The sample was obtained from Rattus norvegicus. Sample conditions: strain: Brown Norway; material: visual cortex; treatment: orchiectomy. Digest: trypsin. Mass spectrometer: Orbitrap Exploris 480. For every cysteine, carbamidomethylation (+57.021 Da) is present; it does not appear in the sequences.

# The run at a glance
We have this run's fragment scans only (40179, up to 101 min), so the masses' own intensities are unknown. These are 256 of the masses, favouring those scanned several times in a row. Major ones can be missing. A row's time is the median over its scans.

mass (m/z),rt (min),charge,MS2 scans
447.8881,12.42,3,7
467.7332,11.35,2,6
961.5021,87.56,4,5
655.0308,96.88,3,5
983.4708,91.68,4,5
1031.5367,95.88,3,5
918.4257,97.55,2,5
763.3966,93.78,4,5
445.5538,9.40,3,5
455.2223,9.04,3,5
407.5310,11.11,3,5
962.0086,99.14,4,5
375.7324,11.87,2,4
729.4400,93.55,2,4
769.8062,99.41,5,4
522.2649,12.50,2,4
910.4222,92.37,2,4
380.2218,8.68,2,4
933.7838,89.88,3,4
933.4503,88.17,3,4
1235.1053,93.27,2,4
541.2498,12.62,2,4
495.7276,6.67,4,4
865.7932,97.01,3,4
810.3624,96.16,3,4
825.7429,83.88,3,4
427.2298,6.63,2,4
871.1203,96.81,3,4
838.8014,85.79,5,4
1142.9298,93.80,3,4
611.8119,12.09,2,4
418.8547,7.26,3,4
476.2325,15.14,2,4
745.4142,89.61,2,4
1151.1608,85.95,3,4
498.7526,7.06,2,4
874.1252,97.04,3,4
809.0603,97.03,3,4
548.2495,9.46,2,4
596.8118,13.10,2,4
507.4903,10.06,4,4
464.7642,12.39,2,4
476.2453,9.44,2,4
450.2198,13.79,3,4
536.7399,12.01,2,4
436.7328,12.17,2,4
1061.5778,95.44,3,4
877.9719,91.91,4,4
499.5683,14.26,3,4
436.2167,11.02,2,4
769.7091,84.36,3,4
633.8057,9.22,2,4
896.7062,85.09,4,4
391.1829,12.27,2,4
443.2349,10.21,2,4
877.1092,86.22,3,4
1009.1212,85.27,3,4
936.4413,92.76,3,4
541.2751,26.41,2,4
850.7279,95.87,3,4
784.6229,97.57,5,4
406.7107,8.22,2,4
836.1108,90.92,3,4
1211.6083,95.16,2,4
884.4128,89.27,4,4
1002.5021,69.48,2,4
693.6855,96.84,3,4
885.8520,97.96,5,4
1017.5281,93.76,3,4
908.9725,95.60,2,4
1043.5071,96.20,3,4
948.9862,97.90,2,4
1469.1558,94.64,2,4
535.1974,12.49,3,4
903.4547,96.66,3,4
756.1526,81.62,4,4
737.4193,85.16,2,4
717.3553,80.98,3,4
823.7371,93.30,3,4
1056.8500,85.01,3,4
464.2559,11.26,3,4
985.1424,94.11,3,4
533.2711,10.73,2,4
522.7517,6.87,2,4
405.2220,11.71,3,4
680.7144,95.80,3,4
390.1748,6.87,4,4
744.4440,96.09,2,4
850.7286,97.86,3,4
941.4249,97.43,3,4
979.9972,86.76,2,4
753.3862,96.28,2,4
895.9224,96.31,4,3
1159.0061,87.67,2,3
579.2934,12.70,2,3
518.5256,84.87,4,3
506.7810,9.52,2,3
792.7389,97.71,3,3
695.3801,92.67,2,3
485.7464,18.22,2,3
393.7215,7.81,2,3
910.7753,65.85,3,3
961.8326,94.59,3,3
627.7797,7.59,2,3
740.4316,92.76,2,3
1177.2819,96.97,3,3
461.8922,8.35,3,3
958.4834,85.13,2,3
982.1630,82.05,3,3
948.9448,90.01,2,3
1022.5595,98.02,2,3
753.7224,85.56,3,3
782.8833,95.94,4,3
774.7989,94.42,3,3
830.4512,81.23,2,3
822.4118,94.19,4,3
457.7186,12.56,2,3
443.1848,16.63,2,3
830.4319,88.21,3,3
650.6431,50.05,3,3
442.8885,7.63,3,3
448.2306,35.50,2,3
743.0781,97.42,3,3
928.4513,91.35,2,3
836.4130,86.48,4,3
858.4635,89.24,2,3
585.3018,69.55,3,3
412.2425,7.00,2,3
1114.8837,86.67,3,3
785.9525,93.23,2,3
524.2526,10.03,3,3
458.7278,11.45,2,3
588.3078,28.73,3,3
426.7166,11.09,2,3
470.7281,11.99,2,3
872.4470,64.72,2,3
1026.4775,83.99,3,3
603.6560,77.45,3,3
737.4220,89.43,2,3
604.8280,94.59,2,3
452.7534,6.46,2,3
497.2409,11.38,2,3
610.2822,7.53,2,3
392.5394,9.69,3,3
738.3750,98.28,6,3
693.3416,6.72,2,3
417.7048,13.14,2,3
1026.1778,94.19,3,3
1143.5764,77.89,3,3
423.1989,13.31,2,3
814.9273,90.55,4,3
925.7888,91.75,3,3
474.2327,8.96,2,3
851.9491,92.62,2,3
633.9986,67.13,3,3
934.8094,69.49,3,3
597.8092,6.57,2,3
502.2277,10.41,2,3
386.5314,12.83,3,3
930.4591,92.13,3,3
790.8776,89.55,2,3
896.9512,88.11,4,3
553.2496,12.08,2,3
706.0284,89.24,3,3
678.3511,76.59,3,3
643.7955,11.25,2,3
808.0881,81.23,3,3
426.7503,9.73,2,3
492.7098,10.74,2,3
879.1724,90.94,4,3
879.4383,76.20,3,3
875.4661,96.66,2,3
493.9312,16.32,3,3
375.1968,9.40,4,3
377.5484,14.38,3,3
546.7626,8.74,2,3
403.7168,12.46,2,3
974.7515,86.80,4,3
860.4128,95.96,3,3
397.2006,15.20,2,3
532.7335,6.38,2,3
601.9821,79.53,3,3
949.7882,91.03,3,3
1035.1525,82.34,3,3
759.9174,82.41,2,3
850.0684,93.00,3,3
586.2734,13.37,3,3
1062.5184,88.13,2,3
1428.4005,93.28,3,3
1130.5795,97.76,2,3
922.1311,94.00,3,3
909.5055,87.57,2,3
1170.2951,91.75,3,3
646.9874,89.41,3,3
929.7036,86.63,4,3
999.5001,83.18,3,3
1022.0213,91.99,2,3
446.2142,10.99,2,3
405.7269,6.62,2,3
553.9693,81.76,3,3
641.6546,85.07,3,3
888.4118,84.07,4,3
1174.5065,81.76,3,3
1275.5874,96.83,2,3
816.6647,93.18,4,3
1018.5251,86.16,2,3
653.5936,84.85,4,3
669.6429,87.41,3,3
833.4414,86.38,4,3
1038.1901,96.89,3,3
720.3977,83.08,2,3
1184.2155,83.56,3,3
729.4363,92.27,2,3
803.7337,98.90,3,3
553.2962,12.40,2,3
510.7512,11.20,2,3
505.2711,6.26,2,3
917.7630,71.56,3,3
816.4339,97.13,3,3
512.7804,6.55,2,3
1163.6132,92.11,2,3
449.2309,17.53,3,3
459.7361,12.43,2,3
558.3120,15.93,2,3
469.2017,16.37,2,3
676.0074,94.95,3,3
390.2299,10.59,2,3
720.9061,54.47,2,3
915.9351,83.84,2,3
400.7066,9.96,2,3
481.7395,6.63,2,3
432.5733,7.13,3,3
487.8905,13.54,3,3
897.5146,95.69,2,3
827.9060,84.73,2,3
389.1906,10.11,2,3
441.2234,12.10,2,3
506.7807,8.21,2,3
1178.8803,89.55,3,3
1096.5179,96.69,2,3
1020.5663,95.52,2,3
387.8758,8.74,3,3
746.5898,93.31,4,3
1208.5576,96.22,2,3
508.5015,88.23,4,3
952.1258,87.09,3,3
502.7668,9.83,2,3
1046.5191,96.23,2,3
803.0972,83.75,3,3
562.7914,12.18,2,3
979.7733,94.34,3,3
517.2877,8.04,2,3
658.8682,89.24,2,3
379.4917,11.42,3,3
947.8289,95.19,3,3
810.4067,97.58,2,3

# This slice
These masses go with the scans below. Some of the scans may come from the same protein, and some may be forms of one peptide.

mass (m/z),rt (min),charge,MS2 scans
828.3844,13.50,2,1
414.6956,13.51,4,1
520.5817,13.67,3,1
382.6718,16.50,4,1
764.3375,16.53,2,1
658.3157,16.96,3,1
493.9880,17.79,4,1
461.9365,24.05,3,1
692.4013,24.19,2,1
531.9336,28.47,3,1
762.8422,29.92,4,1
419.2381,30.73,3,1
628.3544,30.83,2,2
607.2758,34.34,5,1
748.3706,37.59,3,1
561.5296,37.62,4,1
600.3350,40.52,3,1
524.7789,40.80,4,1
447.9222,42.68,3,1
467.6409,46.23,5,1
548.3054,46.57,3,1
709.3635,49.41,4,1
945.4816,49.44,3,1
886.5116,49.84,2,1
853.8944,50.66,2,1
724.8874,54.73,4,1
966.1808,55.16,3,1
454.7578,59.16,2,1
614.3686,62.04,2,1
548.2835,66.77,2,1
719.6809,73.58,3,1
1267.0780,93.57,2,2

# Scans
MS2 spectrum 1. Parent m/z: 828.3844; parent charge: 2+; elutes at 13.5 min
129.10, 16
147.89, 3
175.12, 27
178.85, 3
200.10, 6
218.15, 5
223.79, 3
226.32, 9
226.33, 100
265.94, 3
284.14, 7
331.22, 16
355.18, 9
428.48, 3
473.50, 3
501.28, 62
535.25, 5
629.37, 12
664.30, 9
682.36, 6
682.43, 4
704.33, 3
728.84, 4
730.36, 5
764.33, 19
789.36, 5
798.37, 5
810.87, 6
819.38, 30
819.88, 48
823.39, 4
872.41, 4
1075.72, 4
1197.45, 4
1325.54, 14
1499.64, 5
Rank 1: KAEEEHVEEEDRR (99%)
Protein: Erythrocyte membrane protein band 4.1-like 3 (Epb41l3, A6KF70)
Marked peaks:
y1 175.12
y2 331.22
y5 704.33
y8++ 535.25
y10++ 664.30
y12++ 764.33
b7 823.39
b11 1325.54
precursor-H2O++ 819.38
precursor-NH3++ 819.88

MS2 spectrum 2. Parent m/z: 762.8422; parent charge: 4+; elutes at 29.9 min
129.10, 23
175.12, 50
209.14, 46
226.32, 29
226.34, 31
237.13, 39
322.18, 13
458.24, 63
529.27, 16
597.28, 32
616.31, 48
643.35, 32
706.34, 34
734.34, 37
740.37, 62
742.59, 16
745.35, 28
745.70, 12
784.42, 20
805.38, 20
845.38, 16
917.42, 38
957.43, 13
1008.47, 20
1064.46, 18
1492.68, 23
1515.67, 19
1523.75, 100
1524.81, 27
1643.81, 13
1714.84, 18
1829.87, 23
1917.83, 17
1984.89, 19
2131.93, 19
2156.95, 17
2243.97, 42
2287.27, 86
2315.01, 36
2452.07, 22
Rank 1: HVM(+15.99)NVHASGDASHTARDDVDATESAPADR (99%)
Protein: Erythrocyte membrane protein band 4.1-like 3 (Epb41l3, A6KF70)
Marked peaks:
y1 175.12
y4 458.24
y5 529.27
y6 616.31
y7 745.35
y9 917.42
y16++ 845.38
y18++ 957.43
y19 1984.89
y21 2156.95
y22 2243.97
y23 2315.01
y24 2452.07
b2 237.13
b5 597.28
b6 734.34
b7 805.38
b10 1064.46
b18 1917.83
b20 2131.93
a2 209.14
a6 706.34

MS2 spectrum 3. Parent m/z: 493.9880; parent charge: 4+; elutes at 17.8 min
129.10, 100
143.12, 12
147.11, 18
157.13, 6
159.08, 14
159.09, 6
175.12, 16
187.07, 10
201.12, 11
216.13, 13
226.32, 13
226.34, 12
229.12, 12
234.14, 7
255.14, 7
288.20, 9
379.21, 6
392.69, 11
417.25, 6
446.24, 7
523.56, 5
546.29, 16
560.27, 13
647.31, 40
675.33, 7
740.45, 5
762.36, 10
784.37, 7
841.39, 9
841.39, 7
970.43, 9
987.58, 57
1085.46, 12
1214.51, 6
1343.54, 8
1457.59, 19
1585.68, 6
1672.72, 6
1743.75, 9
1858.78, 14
Rank 1: HSGN(+0.98)GKEGSSVTEAAKEQR (30%); alternatively TGAGYWGEYSKCDLPLR (10%)
Protein: Erythrocyte membrane protein band 4.1-like 3 (Epb41l3, A6KF70), if the peptide is right
Marked peaks, taking the likeliest candidate:
y1 175.12
b16-H2O++ 762.36

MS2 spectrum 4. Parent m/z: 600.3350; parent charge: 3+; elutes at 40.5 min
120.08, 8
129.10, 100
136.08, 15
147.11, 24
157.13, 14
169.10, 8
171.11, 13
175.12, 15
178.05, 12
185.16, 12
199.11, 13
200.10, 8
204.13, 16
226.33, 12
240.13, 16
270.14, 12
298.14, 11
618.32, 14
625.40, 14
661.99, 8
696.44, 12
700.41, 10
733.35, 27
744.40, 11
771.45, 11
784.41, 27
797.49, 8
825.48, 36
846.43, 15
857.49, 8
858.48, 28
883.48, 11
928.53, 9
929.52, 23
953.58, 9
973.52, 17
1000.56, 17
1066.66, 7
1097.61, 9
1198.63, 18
Rank 1: RIILEAEKIDGAASQGK (90%)
Protein: GTP-binding protein Rheb (Rheb, Q62639)
Marked peaks:
y1 147.11
y2 204.13
y7 618.32
y8 733.35
y9 846.43
b5 625.40
b6 696.44
b7 825.48
b8 953.58
b9 1066.66
y1-H2O 129.10
a7 797.49
internal GAA 200.10
Further peaks fit a co-eluting peptide: TPAASAVNLAGAR (2+, m/z 599.83): y1 175.12, b2 199.11, b3 270.14, y7 700.41, y8 771.45, y9 858.48, y10 929.52, y11 1000.56, y12 1097.61

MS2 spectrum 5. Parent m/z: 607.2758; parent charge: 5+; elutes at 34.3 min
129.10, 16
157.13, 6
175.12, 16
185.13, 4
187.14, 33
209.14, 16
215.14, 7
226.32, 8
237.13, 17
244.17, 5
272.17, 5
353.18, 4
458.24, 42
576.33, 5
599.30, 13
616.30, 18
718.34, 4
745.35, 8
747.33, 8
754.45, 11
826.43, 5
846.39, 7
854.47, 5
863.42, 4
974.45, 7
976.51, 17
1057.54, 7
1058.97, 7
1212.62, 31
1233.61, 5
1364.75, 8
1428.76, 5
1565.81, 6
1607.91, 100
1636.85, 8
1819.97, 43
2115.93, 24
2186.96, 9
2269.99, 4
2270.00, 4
Against scan 2, the neutral mass is about 16.00 Da lighter. Shared peaks include that scan's b2, y1, y4, y6 and y7. Moved by the same mass: that scan's b6 to 718.34, b20 to 2115.93.
Rank 1: HVMNVHASGDASHTARDDVDATESAPADR (90%)
Protein: Erythrocyte membrane protein band 4.1-like 3 (Epb41l3, A6KF70)
Marked peaks:
y1 175.12
y4 458.24
y6 616.30
y7 745.35
y8 846.39
b2 237.13
b6 718.34
b20 2115.93
b21 2186.96
b22-H2O 2270.00
a2 209.14

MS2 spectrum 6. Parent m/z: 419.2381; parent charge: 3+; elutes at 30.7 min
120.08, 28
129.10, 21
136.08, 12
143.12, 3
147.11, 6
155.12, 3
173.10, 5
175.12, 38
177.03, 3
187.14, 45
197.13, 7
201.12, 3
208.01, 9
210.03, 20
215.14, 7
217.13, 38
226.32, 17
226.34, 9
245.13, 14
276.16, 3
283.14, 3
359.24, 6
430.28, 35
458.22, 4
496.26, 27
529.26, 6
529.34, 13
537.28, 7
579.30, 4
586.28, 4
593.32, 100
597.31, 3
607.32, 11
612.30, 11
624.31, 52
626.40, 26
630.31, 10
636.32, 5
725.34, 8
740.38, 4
Rank 1: KAEEATPVAALR (99%)
Protein: Erythrocyte membrane protein band 4.1-like 3 (Epb41l3, A6KF70)
Marked peaks:
y1 175.12
y3 359.24
y4 430.28
y5 529.34
y6 626.40
b4 458.22
b5 529.26
b6 630.31
b6-H2O 612.30

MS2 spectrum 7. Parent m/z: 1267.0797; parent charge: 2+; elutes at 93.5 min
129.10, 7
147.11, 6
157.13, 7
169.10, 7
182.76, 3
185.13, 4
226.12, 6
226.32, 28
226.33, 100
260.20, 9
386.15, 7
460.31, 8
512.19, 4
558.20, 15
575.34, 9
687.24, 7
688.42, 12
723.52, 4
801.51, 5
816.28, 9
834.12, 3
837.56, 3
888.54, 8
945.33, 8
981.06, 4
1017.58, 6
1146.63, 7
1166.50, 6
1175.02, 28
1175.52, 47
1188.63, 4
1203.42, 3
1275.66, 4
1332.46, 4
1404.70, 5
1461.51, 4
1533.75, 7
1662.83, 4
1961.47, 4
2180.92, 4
Rank 1: AIPAGCGDEEEEEEESILDTVLK (99%)
Protein: Complexin-2 (Cplx2, P84087)
Marked peaks:
y1 147.11
y2 260.20
y4 460.31
y5 575.34
y6 688.42
y7 801.51
y8 888.54
y9 1017.58
y10 1146.63
y11 1275.66
y12 1404.70
y13 1533.75
y19 2180.92
y21++ 1175.02
b2 185.13
y1-H2O 129.10
y21-NH3++ 1166.50
a2 157.13
internal PAG 226.12
internal PAGC 386.15
internal PAGCGD 558.20
y21++ M+1 1175.52

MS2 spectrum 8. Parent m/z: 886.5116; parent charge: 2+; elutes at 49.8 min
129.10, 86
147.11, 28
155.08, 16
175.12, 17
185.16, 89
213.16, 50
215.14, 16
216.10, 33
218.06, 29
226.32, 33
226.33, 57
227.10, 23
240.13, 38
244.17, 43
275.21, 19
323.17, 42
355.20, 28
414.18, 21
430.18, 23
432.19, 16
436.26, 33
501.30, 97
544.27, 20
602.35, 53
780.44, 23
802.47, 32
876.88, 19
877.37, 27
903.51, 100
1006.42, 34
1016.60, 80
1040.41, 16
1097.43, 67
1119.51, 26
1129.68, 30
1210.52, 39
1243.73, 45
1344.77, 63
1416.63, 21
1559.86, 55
Rank 1: VISQTNLITTVTPEKK (99%)
Protein: Erythrocyte membrane protein band 4.1-like 3 (Epb41l3, A6KF70)
Marked peaks:
y1 147.11
y2 275.21
y4 501.30
y5 602.35
y7 802.47
y8 903.51
y9 1016.60
y10 1129.68
y11 1243.73
y12 1344.77
y14 1559.86
y14++ 780.44
b2 213.16
y1-H2O 129.10
a2 185.16
internal IT 215.14
internal SQ 216.10
internal PE 227.10
internal PEK 355.20

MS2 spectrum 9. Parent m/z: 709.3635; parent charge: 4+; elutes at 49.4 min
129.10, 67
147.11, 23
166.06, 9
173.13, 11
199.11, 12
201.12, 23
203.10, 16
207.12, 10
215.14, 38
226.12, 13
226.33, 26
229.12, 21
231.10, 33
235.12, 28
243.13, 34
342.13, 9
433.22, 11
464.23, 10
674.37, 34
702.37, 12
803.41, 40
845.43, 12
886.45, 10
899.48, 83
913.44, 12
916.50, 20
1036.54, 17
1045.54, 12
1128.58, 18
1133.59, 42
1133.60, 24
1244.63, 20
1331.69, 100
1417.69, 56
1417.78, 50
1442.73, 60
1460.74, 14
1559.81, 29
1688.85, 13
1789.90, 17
Rank 1: LETKTETIETEVEPTPHPQPLSTEK (99%)
Protein: Erythrocyte membrane protein band 4.1-like 3 (Epb41l3, A6KF70)
Marked peaks:
y1 147.11
y4 464.23
y6 674.37
y8 899.48
y9 1036.54
y10 1133.59
y12 1331.69
y13 1460.74
y14 1559.81
y15 1688.85
y16 1789.90
b2 243.13
b6 702.37
b7 803.41
b8 916.50
b9 1045.54
y1-H2O 129.10
y13-H2O 1442.73
y16-H2O++ 886.45
b10-H2O 1128.58
a2 215.14
internal LS-CO 173.13
internal PT 199.11
internal LS 201.12
internal ET-CO 203.10
internal PH-CO 207.12
internal PQ 226.12
internal EV 229.12
internal ET 231.10
internal PH 235.12
internal PTPH 433.22

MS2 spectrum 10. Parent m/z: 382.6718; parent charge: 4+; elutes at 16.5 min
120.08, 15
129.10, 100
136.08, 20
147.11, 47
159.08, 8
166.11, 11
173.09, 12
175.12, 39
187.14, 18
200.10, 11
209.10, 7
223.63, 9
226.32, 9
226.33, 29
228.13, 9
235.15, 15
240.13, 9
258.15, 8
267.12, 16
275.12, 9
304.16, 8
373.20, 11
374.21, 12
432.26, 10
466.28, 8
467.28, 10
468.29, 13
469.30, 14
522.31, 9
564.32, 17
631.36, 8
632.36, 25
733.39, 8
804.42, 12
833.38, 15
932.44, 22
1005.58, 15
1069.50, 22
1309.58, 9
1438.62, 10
Rank 1: AEEEHVEEEDRR (99%)
Protein: Erythrocyte membrane protein band 4.1-like 3 (Epb41l3, A6KF70)
Marked peaks:
y1 175.12
y2++ 166.11
y3++ 223.63
y6 833.38
y7 932.44
y8 1069.50
y10-H2O 1309.58
y11-H2O 1438.62
a2 173.09

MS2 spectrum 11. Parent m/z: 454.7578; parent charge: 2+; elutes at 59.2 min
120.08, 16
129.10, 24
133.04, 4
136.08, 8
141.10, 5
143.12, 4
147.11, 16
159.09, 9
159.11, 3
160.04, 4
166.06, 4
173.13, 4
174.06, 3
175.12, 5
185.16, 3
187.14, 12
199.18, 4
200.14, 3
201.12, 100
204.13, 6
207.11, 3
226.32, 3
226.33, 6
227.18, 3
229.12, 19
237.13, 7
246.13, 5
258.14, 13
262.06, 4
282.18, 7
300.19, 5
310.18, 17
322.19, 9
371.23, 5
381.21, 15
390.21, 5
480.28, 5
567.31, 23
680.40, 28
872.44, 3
Rank 1: KEDLYLK (55%)
Marked peaks:
y1 147.11
b2 258.14
y1-H2O 129.10
imm. Y 136.08

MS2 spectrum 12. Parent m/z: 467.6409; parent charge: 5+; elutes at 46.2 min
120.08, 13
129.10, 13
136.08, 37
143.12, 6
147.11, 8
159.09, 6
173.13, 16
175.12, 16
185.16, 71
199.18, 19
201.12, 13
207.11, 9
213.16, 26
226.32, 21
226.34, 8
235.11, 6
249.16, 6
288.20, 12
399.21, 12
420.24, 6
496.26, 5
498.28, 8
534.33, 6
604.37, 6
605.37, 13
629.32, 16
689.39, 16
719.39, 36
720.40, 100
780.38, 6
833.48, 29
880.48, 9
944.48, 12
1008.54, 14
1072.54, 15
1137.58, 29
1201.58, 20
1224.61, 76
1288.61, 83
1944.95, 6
Rank 1: LLYAVNTHCHADHITGSGVLR (90%)
Protein: Persulfide dioxygenase ETHE1, mitochondrial (Ethe1, A6J903)
Marked peaks:
y1 175.12
y2 288.20
y7 689.39
y14++ 780.38
y18 1944.95
a2 199.18
imm. Y 136.08
Further peaks fit a co-eluting peptide: ISEQFTAM(+15.99)FRR (3+, m/z 467.90): b2 201.12, y7 944.48, y8 1072.54, y9 1201.58, y10 1288.61

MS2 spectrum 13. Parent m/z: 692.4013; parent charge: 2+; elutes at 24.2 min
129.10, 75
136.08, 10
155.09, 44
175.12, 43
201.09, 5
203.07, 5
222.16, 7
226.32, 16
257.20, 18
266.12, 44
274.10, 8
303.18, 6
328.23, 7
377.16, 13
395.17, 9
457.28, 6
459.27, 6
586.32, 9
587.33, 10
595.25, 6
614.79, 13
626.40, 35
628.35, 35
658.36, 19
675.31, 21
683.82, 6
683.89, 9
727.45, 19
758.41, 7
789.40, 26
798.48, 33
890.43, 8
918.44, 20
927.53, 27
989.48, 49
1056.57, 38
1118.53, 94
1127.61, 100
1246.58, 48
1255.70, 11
Relative to scan 6, the neutral mass is about 128.10 Da heavier. The peaks in common include scan 6's y1 and y6. Shifted by that mass: scan 6's b4 to 586.32 (b5 here), b6 to 758.41 (b7 here).
Rank 1: KKAEEATPVAALR (99%)
Protein: Erythrocyte membrane protein band 4.1-like 3 (Epb41l3, A6KF70)
Marked peaks:
y1 175.12
y6 626.40
y7 727.45
y8 798.48
y9 927.53
y10 1056.57
y11 1127.61
y12 1255.70
y12++ 628.35
b2 257.20
b3 328.23
b4 457.28
b5 586.32
b7 758.41
precursor-NH3++ 683.89
internal AE 201.09
Further peaks fit a co-eluting peptide: HQEAEMAQNAVR (2+, m/z 692.33): b2 266.12, b3 395.17, y4 459.27, y5 587.33, b5 595.25, y6 658.36, y7 789.40, y8 918.44, y9 989.48, y10 1118.53, y11 1246.58

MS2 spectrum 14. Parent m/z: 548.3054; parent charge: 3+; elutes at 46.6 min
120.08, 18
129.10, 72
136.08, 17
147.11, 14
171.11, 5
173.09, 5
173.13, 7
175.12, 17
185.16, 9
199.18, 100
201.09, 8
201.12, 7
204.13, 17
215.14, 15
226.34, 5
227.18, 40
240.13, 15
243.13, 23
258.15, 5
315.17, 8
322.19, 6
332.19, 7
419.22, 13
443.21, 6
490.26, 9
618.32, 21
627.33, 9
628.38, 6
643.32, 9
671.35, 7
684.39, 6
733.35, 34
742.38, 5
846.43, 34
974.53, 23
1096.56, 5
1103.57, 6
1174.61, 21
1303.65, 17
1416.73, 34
Relative to scan 4, the neutral mass is about 156.09 Da lighter. The peaks in common include scan 4's y1, y2, y7, y8 and y9.
Rank 1: IILEAEKIDGAASQGK (99%)
Protein: GTP-binding protein Rheb (Rheb, Q62639)
Marked peaks:
y1 147.11
y2 204.13
y3 332.19
y4 419.22
y5 490.26
y7 618.32
y8 733.35
y9 846.43
y10 974.53
y11 1103.57
y12 1174.61
y13 1303.65
y14 1416.73
b2 227.18
y1-H2O 129.10
y3-NH3 315.17
y13-H2O++ 643.32
a2 199.18
internal EA-CO 173.09
internal EA 201.09
internal LE-CO 215.14
internal EK-H2O 240.13
internal LE 243.13
internal EK 258.15
internal LEAE 443.21

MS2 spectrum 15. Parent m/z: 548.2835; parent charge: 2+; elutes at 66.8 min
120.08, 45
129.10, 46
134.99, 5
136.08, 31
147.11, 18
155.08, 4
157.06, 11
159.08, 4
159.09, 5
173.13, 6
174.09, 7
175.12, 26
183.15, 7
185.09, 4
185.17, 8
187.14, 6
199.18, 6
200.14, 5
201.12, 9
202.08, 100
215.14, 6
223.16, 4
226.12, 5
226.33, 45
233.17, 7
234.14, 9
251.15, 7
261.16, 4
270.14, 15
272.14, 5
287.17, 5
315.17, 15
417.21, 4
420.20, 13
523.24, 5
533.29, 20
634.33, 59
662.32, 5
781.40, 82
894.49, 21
Rank 1: SNIFTLMNR (99%)
Protein: ArfGAP with GTPase domain, ankyrin repeat and PH domain 3 (Agap3, A0ABK0LL23)
Marked peaks:
y1 175.12
y3 420.20
y4 533.29
y5 634.33
y6 781.40
y7 894.49
b2 202.08
b3 315.17
y2-NH3 272.14
a2 174.09
a3 287.17
internal TL-CO 187.14
internal TL 215.14
internal IF-CO 233.17
internal IF 261.16
imm. F 120.08

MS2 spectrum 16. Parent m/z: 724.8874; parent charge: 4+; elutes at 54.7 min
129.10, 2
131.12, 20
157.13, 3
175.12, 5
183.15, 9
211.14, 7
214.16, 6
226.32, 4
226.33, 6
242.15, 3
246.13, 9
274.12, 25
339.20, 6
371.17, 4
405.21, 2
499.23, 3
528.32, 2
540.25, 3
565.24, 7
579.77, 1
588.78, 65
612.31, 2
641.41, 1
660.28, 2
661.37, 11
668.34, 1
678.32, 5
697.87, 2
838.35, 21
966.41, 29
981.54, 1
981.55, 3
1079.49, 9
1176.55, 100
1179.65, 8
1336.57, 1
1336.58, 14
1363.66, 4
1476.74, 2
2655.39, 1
Rank 1: QLPSAGADKNLVTGDHIPTPQDLPQRK (60%)
Protein: Alpha-endosulfine (Ensa, P60841), if the peptide is right
Marked peaks:
y4 528.32
y5 641.41
y8 981.55
y10 1179.65
y25 2655.39
b2 242.15
b3 339.20
y1-H2O 129.10
a2 214.16

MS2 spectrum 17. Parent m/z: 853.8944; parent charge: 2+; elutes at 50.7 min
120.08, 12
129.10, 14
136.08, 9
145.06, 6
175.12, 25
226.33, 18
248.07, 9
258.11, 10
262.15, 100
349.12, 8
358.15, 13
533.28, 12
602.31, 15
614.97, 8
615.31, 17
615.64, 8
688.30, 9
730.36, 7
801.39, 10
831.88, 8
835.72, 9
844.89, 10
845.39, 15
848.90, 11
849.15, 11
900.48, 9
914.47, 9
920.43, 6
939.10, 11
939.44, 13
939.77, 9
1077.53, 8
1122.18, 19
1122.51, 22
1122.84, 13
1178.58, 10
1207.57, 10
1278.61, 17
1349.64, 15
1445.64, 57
Rank 1: SCTYTYLLGDRDSR (90%)
Protein: Persulfide dioxygenase ETHE1, mitochondrial (Ethe1, A6J903)
Marked peaks:
y1 175.12
y2 262.15
y4 533.28
y12++ 730.36
b2 248.07
b3 349.12
b12 1445.64
y6-NH3 688.30
y7-NH3 801.39
y8-NH3 914.47
y9-NH3 1077.53
y10-NH3 1178.58
precursor-H2O++ 844.89
precursor-NH3++ 845.39
imm. Y 136.08

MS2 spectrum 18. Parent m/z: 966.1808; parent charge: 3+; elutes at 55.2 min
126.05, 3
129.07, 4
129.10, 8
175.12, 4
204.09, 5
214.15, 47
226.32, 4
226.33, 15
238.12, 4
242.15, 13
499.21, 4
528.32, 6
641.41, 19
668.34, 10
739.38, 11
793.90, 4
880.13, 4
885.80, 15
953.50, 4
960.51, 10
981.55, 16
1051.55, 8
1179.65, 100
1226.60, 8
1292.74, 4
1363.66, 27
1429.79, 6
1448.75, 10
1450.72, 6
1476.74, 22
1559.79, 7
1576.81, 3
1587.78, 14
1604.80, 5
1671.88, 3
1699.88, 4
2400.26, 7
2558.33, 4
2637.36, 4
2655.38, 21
Rank 1: QLPSAGADKNLVTGDHIPTPQDLPQRK (90%)
Protein: Alpha-endosulfine (Ensa, P60841)
Marked peaks:
y4 528.32
y5 641.41
y8 981.55
y10 1179.65
y11 1292.74
y12 1429.79
y22 2400.26
y24 2558.33
y25 2655.38
y25+++ 885.80
b2 242.15
b16 1604.80
y1-H2O 129.10
y25-H2O 2637.36
b15-NH3 1450.72
b16-NH3 1587.78
b16-H2O++ 793.90
b17-H2O 1699.88
a2 214.15
a16 1576.81
precursor-NH3+++ 960.51
internal AG 129.07
internal PSAGAD 499.21

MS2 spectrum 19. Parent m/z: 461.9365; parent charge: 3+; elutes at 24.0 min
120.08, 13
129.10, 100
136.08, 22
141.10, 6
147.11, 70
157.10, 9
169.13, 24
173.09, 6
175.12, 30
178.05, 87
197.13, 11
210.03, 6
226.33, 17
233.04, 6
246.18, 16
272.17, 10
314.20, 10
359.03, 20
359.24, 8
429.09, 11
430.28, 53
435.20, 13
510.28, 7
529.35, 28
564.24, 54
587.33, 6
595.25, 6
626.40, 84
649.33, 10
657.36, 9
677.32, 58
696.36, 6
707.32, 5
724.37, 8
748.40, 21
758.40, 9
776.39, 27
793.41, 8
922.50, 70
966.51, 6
Same neutral mass as scan 13, in a different charge state and at about the same time. Recurring here: scan 13's b7, y1 and y6.
Rank 1: KKAEEATPVAALR (99%)
Protein: Erythrocyte membrane protein band 4.1-like 3 (Epb41l3, A6KF70)
Marked peaks:
y1 175.12
y3 359.24
y4 430.28
y5 529.35
y6 626.40
b2++ 129.10
b6 657.36
b7 758.40
Further peaks fit a co-eluting peptide: RYDEIVK (2+, m/z 461.75): y1 147.11, y2 246.18, b3 435.20, b4 564.24, b5 677.32, b6 776.39

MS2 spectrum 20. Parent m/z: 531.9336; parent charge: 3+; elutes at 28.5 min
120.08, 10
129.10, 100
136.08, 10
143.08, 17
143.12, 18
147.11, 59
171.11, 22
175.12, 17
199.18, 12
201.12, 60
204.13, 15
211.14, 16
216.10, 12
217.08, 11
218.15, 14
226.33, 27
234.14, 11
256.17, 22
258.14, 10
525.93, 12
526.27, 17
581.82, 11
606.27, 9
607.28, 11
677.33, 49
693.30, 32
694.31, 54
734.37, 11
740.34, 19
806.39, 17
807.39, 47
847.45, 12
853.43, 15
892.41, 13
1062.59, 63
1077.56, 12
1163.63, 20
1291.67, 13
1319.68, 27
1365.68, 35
Rank 1: EVSDKDRDFAAAAAK (90%)
Protein: Erythrocyte membrane protein band 4.1-like 3 (Epb41l3, A6KF70)
Marked peaks:
y1 147.11
y2 218.15
y11 1163.63
y13 1365.68
y1-H2O 129.10
a2 201.12
precursor-H2O+++ 525.93
precursor-NH3+++ 526.27
imm. F 120.08
Further peaks fit a co-eluting peptide: AAIISAEGDSK (2+, m/z 531.27): b2 143.08, y2 234.14, b3 256.17, y6 606.27, y7 693.30, y8 806.39

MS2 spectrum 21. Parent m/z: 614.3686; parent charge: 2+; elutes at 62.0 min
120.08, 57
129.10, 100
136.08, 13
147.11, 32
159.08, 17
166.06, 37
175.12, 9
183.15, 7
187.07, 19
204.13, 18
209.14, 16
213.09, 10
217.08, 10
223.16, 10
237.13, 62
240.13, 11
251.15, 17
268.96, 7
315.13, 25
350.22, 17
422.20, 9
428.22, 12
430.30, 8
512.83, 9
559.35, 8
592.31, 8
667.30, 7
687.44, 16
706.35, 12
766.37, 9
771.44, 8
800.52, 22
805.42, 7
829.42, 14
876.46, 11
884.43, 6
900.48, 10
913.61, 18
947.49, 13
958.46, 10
Rank 1: DAQLIKELGLK (99%)
Protein: Persulfide dioxygenase ETHE1, mitochondrial (Ethe1, A6J903)
Marked peaks:
y1 147.11
y4 430.30
y5 559.35
y6 687.44
y7 800.52
y8 913.61
b2 187.07
b3 315.13
b4 428.22
y1-H2O 129.10
y9-NH3++ 512.83
a2 159.08

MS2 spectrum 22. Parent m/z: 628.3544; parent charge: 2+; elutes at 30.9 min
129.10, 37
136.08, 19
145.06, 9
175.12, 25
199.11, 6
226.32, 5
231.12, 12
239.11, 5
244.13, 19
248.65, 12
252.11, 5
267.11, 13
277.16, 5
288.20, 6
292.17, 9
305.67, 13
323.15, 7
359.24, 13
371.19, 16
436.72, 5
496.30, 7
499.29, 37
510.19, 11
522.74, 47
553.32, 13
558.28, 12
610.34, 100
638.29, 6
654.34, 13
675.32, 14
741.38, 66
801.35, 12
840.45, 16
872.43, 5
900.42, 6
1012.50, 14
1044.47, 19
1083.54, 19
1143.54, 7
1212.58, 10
Rank 1: KAEEATPVAALR (90%)
Protein: Erythrocyte membrane protein band 4.1-like 3 (Epb41l3, A6KF70)
Marked peaks:
y1 175.12
y2 288.20
y3 359.24
Further peaks fit a co-eluting peptide: SGVYKHEAGDVMGGHAIR (3+, m/z 628.64): b2 145.06, b3 244.13, y4 496.30, y5 553.32, y6 610.34, y7 741.38, y8 840.45, b8 872.43, y10 1012.50, b10 1044.47, y11 1083.54, b11 1143.54, y12 1212.58

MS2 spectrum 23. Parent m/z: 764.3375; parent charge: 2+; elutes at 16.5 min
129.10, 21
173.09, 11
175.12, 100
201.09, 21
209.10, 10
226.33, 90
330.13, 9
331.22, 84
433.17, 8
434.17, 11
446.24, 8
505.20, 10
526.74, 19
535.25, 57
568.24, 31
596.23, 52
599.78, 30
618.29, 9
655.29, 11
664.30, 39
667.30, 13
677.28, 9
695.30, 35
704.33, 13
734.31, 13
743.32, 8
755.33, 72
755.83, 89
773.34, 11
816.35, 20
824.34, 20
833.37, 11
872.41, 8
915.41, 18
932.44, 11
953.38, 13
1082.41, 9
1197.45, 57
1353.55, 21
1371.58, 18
The same neutral mass as scan 10, in a different charge state and at about the same time. Shared peaks include that scan's y1, y6 and y7.
Rank 1: AEEEHVEEEDRR (99%)
Protein: Erythrocyte membrane protein band 4.1-like 3 (Epb41l3, A6KF70)
Marked peaks:
y1 175.12
y2 331.22
y3 446.24
y5 704.33
y6 833.37
y7 932.44
y8++ 535.25
y9++ 599.78
y10++ 664.30
b2 201.09
b3 330.13
b5 596.23
b6 695.30
b7 824.34
b8 953.38
b9 1082.41
b10 1197.45
b11 1353.55
b11++ 677.28
y6-NH3 816.35
y7-NH3 915.41
y8-NH3++ 526.74
y10-H2O++ 655.29
a2 173.09
a5 568.24
a6 667.30
precursor-H2O++ 755.33
precursor-NH3++ 755.83

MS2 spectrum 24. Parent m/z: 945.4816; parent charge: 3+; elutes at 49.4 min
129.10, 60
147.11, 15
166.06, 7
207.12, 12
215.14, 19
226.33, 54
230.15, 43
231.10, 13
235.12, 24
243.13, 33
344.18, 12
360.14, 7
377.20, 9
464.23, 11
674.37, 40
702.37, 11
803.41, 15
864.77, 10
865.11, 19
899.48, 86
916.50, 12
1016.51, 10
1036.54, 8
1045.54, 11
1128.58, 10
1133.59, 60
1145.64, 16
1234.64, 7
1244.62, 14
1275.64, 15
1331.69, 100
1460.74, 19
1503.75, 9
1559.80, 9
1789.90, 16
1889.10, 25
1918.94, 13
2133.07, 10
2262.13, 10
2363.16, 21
The same neutral mass as scan 9, in a different charge state and at about the same time. The peaks in common include that scan's y6, y8, y9, y10, y12, y13, y14 and y16.
Rank 1: LETKTETIETEVEPTPHPQPLSTEK (99%)
Protein: Erythrocyte membrane protein band 4.1-like 3 (Epb41l3, A6KF70)
Marked peaks:
y1 147.11
y3 377.20
y4 464.23
y6 674.37
y8 899.48
y9 1036.54
y10 1133.59
y11 1234.64
y12 1331.69
y13 1460.74
y14 1559.80
y16 1789.90
y17 1918.94
y18++ 1016.51
y19 2133.07
y20 2262.13
y21 2363.16
y23+++ 864.77
b2 243.13
b3 344.18
b6 702.37
b7 803.41
b8 916.50
b9 1045.54
b11 1275.64
b13 1503.75
y1-H2O 129.10
b10-H2O 1128.58
a2 215.14
internal PH-CO 207.12
internal TK 230.15
internal ET 231.10
internal PH 235.12
internal ETE 360.14
y23+++ M+1 865.11

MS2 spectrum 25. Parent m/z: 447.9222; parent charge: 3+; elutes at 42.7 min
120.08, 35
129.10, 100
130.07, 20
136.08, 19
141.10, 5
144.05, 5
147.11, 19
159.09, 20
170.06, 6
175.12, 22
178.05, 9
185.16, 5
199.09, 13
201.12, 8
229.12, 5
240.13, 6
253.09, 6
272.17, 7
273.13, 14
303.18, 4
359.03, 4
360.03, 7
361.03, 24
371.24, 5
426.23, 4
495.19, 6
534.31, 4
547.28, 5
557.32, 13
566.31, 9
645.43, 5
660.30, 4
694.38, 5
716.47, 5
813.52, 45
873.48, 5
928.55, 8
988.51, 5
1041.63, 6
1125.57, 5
Rank 1: NWLDPAKEIKK (99%)
Protein: Erythrocyte membrane protein band 4.1-like 3 (Epb41l3, A6KF70)
Marked peaks:
y1 147.11
y5 645.43
y6 716.47
y7 813.52
y8 928.55
y9 1041.63
y1-H2O 129.10
a2 273.13
internal PAKE 426.23
imm. W 159.09

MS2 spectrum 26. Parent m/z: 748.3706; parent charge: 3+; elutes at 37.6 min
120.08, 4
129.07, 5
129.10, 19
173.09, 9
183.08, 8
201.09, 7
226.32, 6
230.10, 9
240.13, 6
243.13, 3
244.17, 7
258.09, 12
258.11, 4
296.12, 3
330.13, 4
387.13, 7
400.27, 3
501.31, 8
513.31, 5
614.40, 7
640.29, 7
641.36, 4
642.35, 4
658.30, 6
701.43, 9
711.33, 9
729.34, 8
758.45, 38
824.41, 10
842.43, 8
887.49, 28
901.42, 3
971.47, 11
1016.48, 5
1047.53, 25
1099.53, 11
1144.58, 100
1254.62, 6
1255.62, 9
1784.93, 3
Rank 1: EAEEKAALEQPCEGSLTRPK (99%)
Protein: Complexin-2 (Cplx2, P84087)
Marked peaks:
y2 244.17
y3 400.27
y4 501.31
y5 614.40
y6 701.43
y7 758.45
y8 887.49
y9 1047.53
y10 1144.58
y16 1784.93
b2 201.09
b3 330.13
b6 658.30
b7 729.34
b8 842.43
b9 971.47
b10 1099.53
y1-H2O 129.10
y11-H2O 1254.62
y11-NH3 1255.62
b2-H2O 183.08
b6-H2O 640.29
b7-H2O 711.33
b8-H2O 824.41
a2 173.09
internal PC-CO 230.10
internal LE 243.13
internal PC 258.09
internal EQ 258.11
internal PCE 387.13

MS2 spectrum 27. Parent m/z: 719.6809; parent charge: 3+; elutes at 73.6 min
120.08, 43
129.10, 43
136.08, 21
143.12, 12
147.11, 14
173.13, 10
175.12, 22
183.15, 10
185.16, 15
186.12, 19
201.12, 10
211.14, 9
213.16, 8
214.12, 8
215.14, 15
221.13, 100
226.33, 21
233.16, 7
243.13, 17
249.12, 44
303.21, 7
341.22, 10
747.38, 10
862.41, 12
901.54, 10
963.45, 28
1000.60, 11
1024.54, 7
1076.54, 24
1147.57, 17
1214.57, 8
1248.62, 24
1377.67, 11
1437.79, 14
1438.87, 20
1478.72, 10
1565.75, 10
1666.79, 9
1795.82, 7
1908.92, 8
Rank 1: TFLETSTETALTN(+0.98)EWEKR (99%)
Protein: Erythrocyte membrane protein band 4.1-like 3 (Epb41l3, A6KF70)
Marked peaks:
y1 175.12
y2 303.21
y5 747.38
y6 862.41
y7 963.45
y8 1076.54
y9 1147.57
y10 1248.62
y11 1377.67
y12 1478.72
y13 1565.75
y14 1666.79
y15 1795.82
y16 1908.92
b2 249.12
a2 221.13
internal LT 215.14
internal LE 243.13
imm. F 120.08

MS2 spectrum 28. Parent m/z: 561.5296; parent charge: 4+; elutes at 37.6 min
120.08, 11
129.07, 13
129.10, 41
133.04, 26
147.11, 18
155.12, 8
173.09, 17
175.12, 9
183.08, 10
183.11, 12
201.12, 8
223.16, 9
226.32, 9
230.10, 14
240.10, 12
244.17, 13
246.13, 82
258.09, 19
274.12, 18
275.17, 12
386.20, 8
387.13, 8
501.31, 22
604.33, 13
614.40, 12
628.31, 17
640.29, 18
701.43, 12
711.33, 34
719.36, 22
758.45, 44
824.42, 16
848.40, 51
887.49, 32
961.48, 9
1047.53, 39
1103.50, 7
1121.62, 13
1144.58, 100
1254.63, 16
The same neutral mass as scan 26, at another charge and at about the same time. Shared peaks include scan 26's y2, y4, y5, y6, y7, y8, y9 and y10.
Rank 1: EAEEKAALEQPCEGSLTRPK (90%)
Protein: Complexin-2 (Cplx2, P84087)
Marked peaks:
y1 147.11
y2 244.17
y4 501.31
y5 614.40
y6 701.43
y7 758.45
y8 887.49
y9 1047.53
y10 1144.58
y1-H2O 129.10
y11-H2O 1254.63
y11-NH3++ 628.31
b2-H2O 183.08
b6-H2O 640.29
b7-H2O 711.33
b8-H2O 824.42
a2 173.09
internal SL-H2O 183.11
internal SL 201.12
internal PC-CO 230.10
internal PC 258.09
internal PCE 387.13
imm. C(cam) 133.04
Further peaks fit a co-eluting peptide: CLEDSLEQK (2+, m/z 561.26): b2 274.12, y2 275.17, y5 604.33, y6 719.36, y7 848.40, y8 961.48

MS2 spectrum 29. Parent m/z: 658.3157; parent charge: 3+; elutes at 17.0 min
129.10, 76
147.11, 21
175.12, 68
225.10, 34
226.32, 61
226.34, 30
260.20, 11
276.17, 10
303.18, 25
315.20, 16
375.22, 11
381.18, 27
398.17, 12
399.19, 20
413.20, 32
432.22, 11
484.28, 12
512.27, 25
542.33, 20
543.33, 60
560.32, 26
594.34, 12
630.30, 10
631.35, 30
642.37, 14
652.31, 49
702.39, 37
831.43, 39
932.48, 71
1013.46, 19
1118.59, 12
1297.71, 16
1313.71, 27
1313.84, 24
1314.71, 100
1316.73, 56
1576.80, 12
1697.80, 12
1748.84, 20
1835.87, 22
Rank 1: HSGN(+0.98)GKEGSSVTEAAKEQR (90%)
Protein: Erythrocyte membrane protein band 4.1-like 3 (Epb41l3, A6KF70)
Marked peaks:
y1 175.12
y2 303.18
y3 432.22
y4 560.32
y5 631.35
y6 702.39
y7 831.43
y8 932.48
y10 1118.59
y15 1576.80
y17 1748.84
y18 1835.87
b2 225.10
precursor-H2O+++ 652.31

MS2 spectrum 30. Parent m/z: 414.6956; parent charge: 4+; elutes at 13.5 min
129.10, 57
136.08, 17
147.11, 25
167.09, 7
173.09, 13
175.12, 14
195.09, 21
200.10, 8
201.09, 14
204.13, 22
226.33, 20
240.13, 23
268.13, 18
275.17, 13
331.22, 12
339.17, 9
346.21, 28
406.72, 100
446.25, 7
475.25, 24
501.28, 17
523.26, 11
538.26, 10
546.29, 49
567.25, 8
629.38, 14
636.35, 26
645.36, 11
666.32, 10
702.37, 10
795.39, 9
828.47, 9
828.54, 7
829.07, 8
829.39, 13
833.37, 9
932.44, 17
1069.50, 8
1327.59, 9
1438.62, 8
Relative to scan 23, the neutral mass is about 128.09 Da heavier. Shared peaks include scan 23's y1, y2, y3, y6 and y7.
Rank 1: KAEEEHVEEEDRR (90%)
Protein: Erythrocyte membrane protein band 4.1-like 3 (Epb41l3, A6KF70)
Marked peaks:
y1 175.12
y2 331.22
y3 446.25
y6 833.37
y7 932.44
y8 1069.50
y10 1327.59
y11-H2O 1438.62

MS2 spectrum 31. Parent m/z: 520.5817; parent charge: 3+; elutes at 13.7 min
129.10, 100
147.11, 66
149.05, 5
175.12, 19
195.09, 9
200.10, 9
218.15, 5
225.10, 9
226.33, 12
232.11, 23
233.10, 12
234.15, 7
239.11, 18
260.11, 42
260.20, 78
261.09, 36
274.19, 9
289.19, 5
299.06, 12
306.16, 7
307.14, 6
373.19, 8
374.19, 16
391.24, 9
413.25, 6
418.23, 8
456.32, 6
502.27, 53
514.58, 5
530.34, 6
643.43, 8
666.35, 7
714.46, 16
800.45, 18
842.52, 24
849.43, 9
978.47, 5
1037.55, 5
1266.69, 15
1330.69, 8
Against scan 29, the neutral mass is about 413.20 Da lighter. Recurring here: scan 29's b2. Shifted by that mass: scan 29's y4 to 147.11 (y1 here), y5 to 218.15 (y2 here), y6 to 289.19 (y3 here), y7 to 418.23 (y4 here).
Rank 1: HSGN(+0.98)GKEGSSVTEAAK (85%)
Protein: Erythrocyte membrane protein band 4.1-like 3 (Epb41l3, A6KF70)
Marked peaks:
y1 147.11
y2 218.15
y3 289.19
y4 418.23
y9 849.43
y10 978.47
b2 225.10
y1-H2O 129.10
precursor-H2O+++ 514.58

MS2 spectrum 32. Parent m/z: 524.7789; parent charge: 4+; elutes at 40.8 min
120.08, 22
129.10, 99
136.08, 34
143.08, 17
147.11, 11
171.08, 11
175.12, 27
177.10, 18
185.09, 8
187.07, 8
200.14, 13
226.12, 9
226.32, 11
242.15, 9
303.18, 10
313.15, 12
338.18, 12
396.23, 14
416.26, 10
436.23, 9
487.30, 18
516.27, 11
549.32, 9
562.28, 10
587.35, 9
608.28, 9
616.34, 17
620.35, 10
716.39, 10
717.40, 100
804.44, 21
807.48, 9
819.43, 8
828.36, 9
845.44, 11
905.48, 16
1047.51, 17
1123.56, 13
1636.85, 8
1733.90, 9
Rank 1: AKYPSLGQKPGGSDFLM(+15.99)KR (90%)
Protein: Alpha-endosulfine (Ensa, P60841)
Marked peaks:
y1 175.12
y10 1123.56
y10++ 562.28
y15 1636.85
y16 1733.90
b2 200.14
y8-CH4SO 905.48
imm. F 120.08
imm. Y 136.08
Further peaks fit a co-eluting peptide: IGGHGGEYGEEALQR (3+, m/z 524.92): y2 303.18, y3 416.26, y4 487.30, b7 608.28, y5 616.34, b9 828.36

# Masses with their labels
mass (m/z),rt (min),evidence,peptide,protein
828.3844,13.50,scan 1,KAEEEHVEEEDRR,Epb41l3
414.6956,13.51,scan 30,KAEEEHVEEEDRR,Epb41l3
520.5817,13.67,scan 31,HSGN(+0.98)GKEGSSVTEAAK,Epb41l3
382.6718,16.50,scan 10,AEEEHVEEEDRR,Epb41l3
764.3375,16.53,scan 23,AEEEHVEEEDRR,Epb41l3
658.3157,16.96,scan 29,HSGN(+0.98)GKEGSSVTEAAKEQR,Epb41l3
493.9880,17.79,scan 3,HSGN(+0.98)GKEGSSVTEAAKEQR (only a guess),"Epb41l3, if the peptide is right"
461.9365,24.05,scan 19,KKAEEATPVAALR,Epb41l3
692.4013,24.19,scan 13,KKAEEATPVAALR,Epb41l3
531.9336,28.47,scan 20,EVSDKDRDFAAAAAK,Epb41l3
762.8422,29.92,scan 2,HVM(+15.99)NVHASGDASHTARDDVDATESAPADR,Epb41l3
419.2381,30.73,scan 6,KAEEATPVAALR,Epb41l3
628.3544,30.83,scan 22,KAEEATPVAALR,Epb41l3
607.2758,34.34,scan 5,HVMNVHASGDASHTARDDVDATESAPADR,Epb41l3
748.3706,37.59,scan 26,EAEEKAALEQPCEGSLTRPK,Cplx2
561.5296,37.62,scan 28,EAEEKAALEQPCEGSLTRPK,Cplx2
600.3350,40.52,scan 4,RIILEAEKIDGAASQGK,Rheb
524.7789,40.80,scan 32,AKYPSLGQKPGGSDFLM(+15.99)KR,Ensa
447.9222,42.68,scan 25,NWLDPAKEIKK,Epb41l3
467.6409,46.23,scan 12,LLYAVNTHCHADHITGSGVLR,Ethe1
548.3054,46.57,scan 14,IILEAEKIDGAASQGK,Rheb
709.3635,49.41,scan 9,LETKTETIETEVEPTPHPQPLSTEK,Epb41l3
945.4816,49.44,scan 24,LETKTETIETEVEPTPHPQPLSTEK,Epb41l3
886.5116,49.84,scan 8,VISQTNLITTVTPEKK,Epb41l3
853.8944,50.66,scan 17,SCTYTYLLGDRDSR,Ethe1
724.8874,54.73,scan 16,QLPSAGADKNLVTGDHIPTPQDLPQRK (uncertain),"Ensa, if the peptide is right"
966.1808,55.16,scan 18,QLPSAGADKNLVTGDHIPTPQDLPQRK,Ensa
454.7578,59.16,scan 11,KEDLYLK (uncertain),-
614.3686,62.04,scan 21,DAQLIKELGLK,Ethe1
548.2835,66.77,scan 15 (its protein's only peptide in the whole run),SNIFTLMNR,Agap3 (rests on one peptide)
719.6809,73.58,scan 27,TFLETSTETALTN(+0.98)EWEKR,Epb41l3
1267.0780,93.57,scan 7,AIPAGCGDEEEEEEESILDTVLK,Cplx2

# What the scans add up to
- Scans 1, 2, 5, 6, 8, 9, 10, 13, 19, 20, 22, 23, 24, 25, 27, 29, 30 and 31: 12 peptides of Erythrocyte membrane protein band 4.1-like 3 (Epb41l3, A6KF70). These scans cover residues 64-78, 166-176, 479-519, 757-774, 842-866 and 878-925 of its 1105 residues. Scan 3 may belong here too.
- Scans 4 and 14: 2 peptides of GTP-binding protein Rheb (Rheb, Q62639). These scans cover residues 162-178 of its 184 residues.
- Scans 7, 26 and 28: 2 peptides of Complexin-2 (Cplx2, P84087). These scans cover residues 79-98 and 100-122 of its 134 residues.
- Scans 12, 17 and 21: 3 peptides of Persulfide dioxygenase ETHE1, mitochondrial (Ethe1, A6J903). These scans cover residues 33-46 and 61-92 of its 254 residues.
- Scans 18 and 32: 2 peptides of Alpha-endosulfine (Ensa, P60841). These scans cover residues 39-57 and 81-107 of its 121 residues. Scan 16 may belong here too.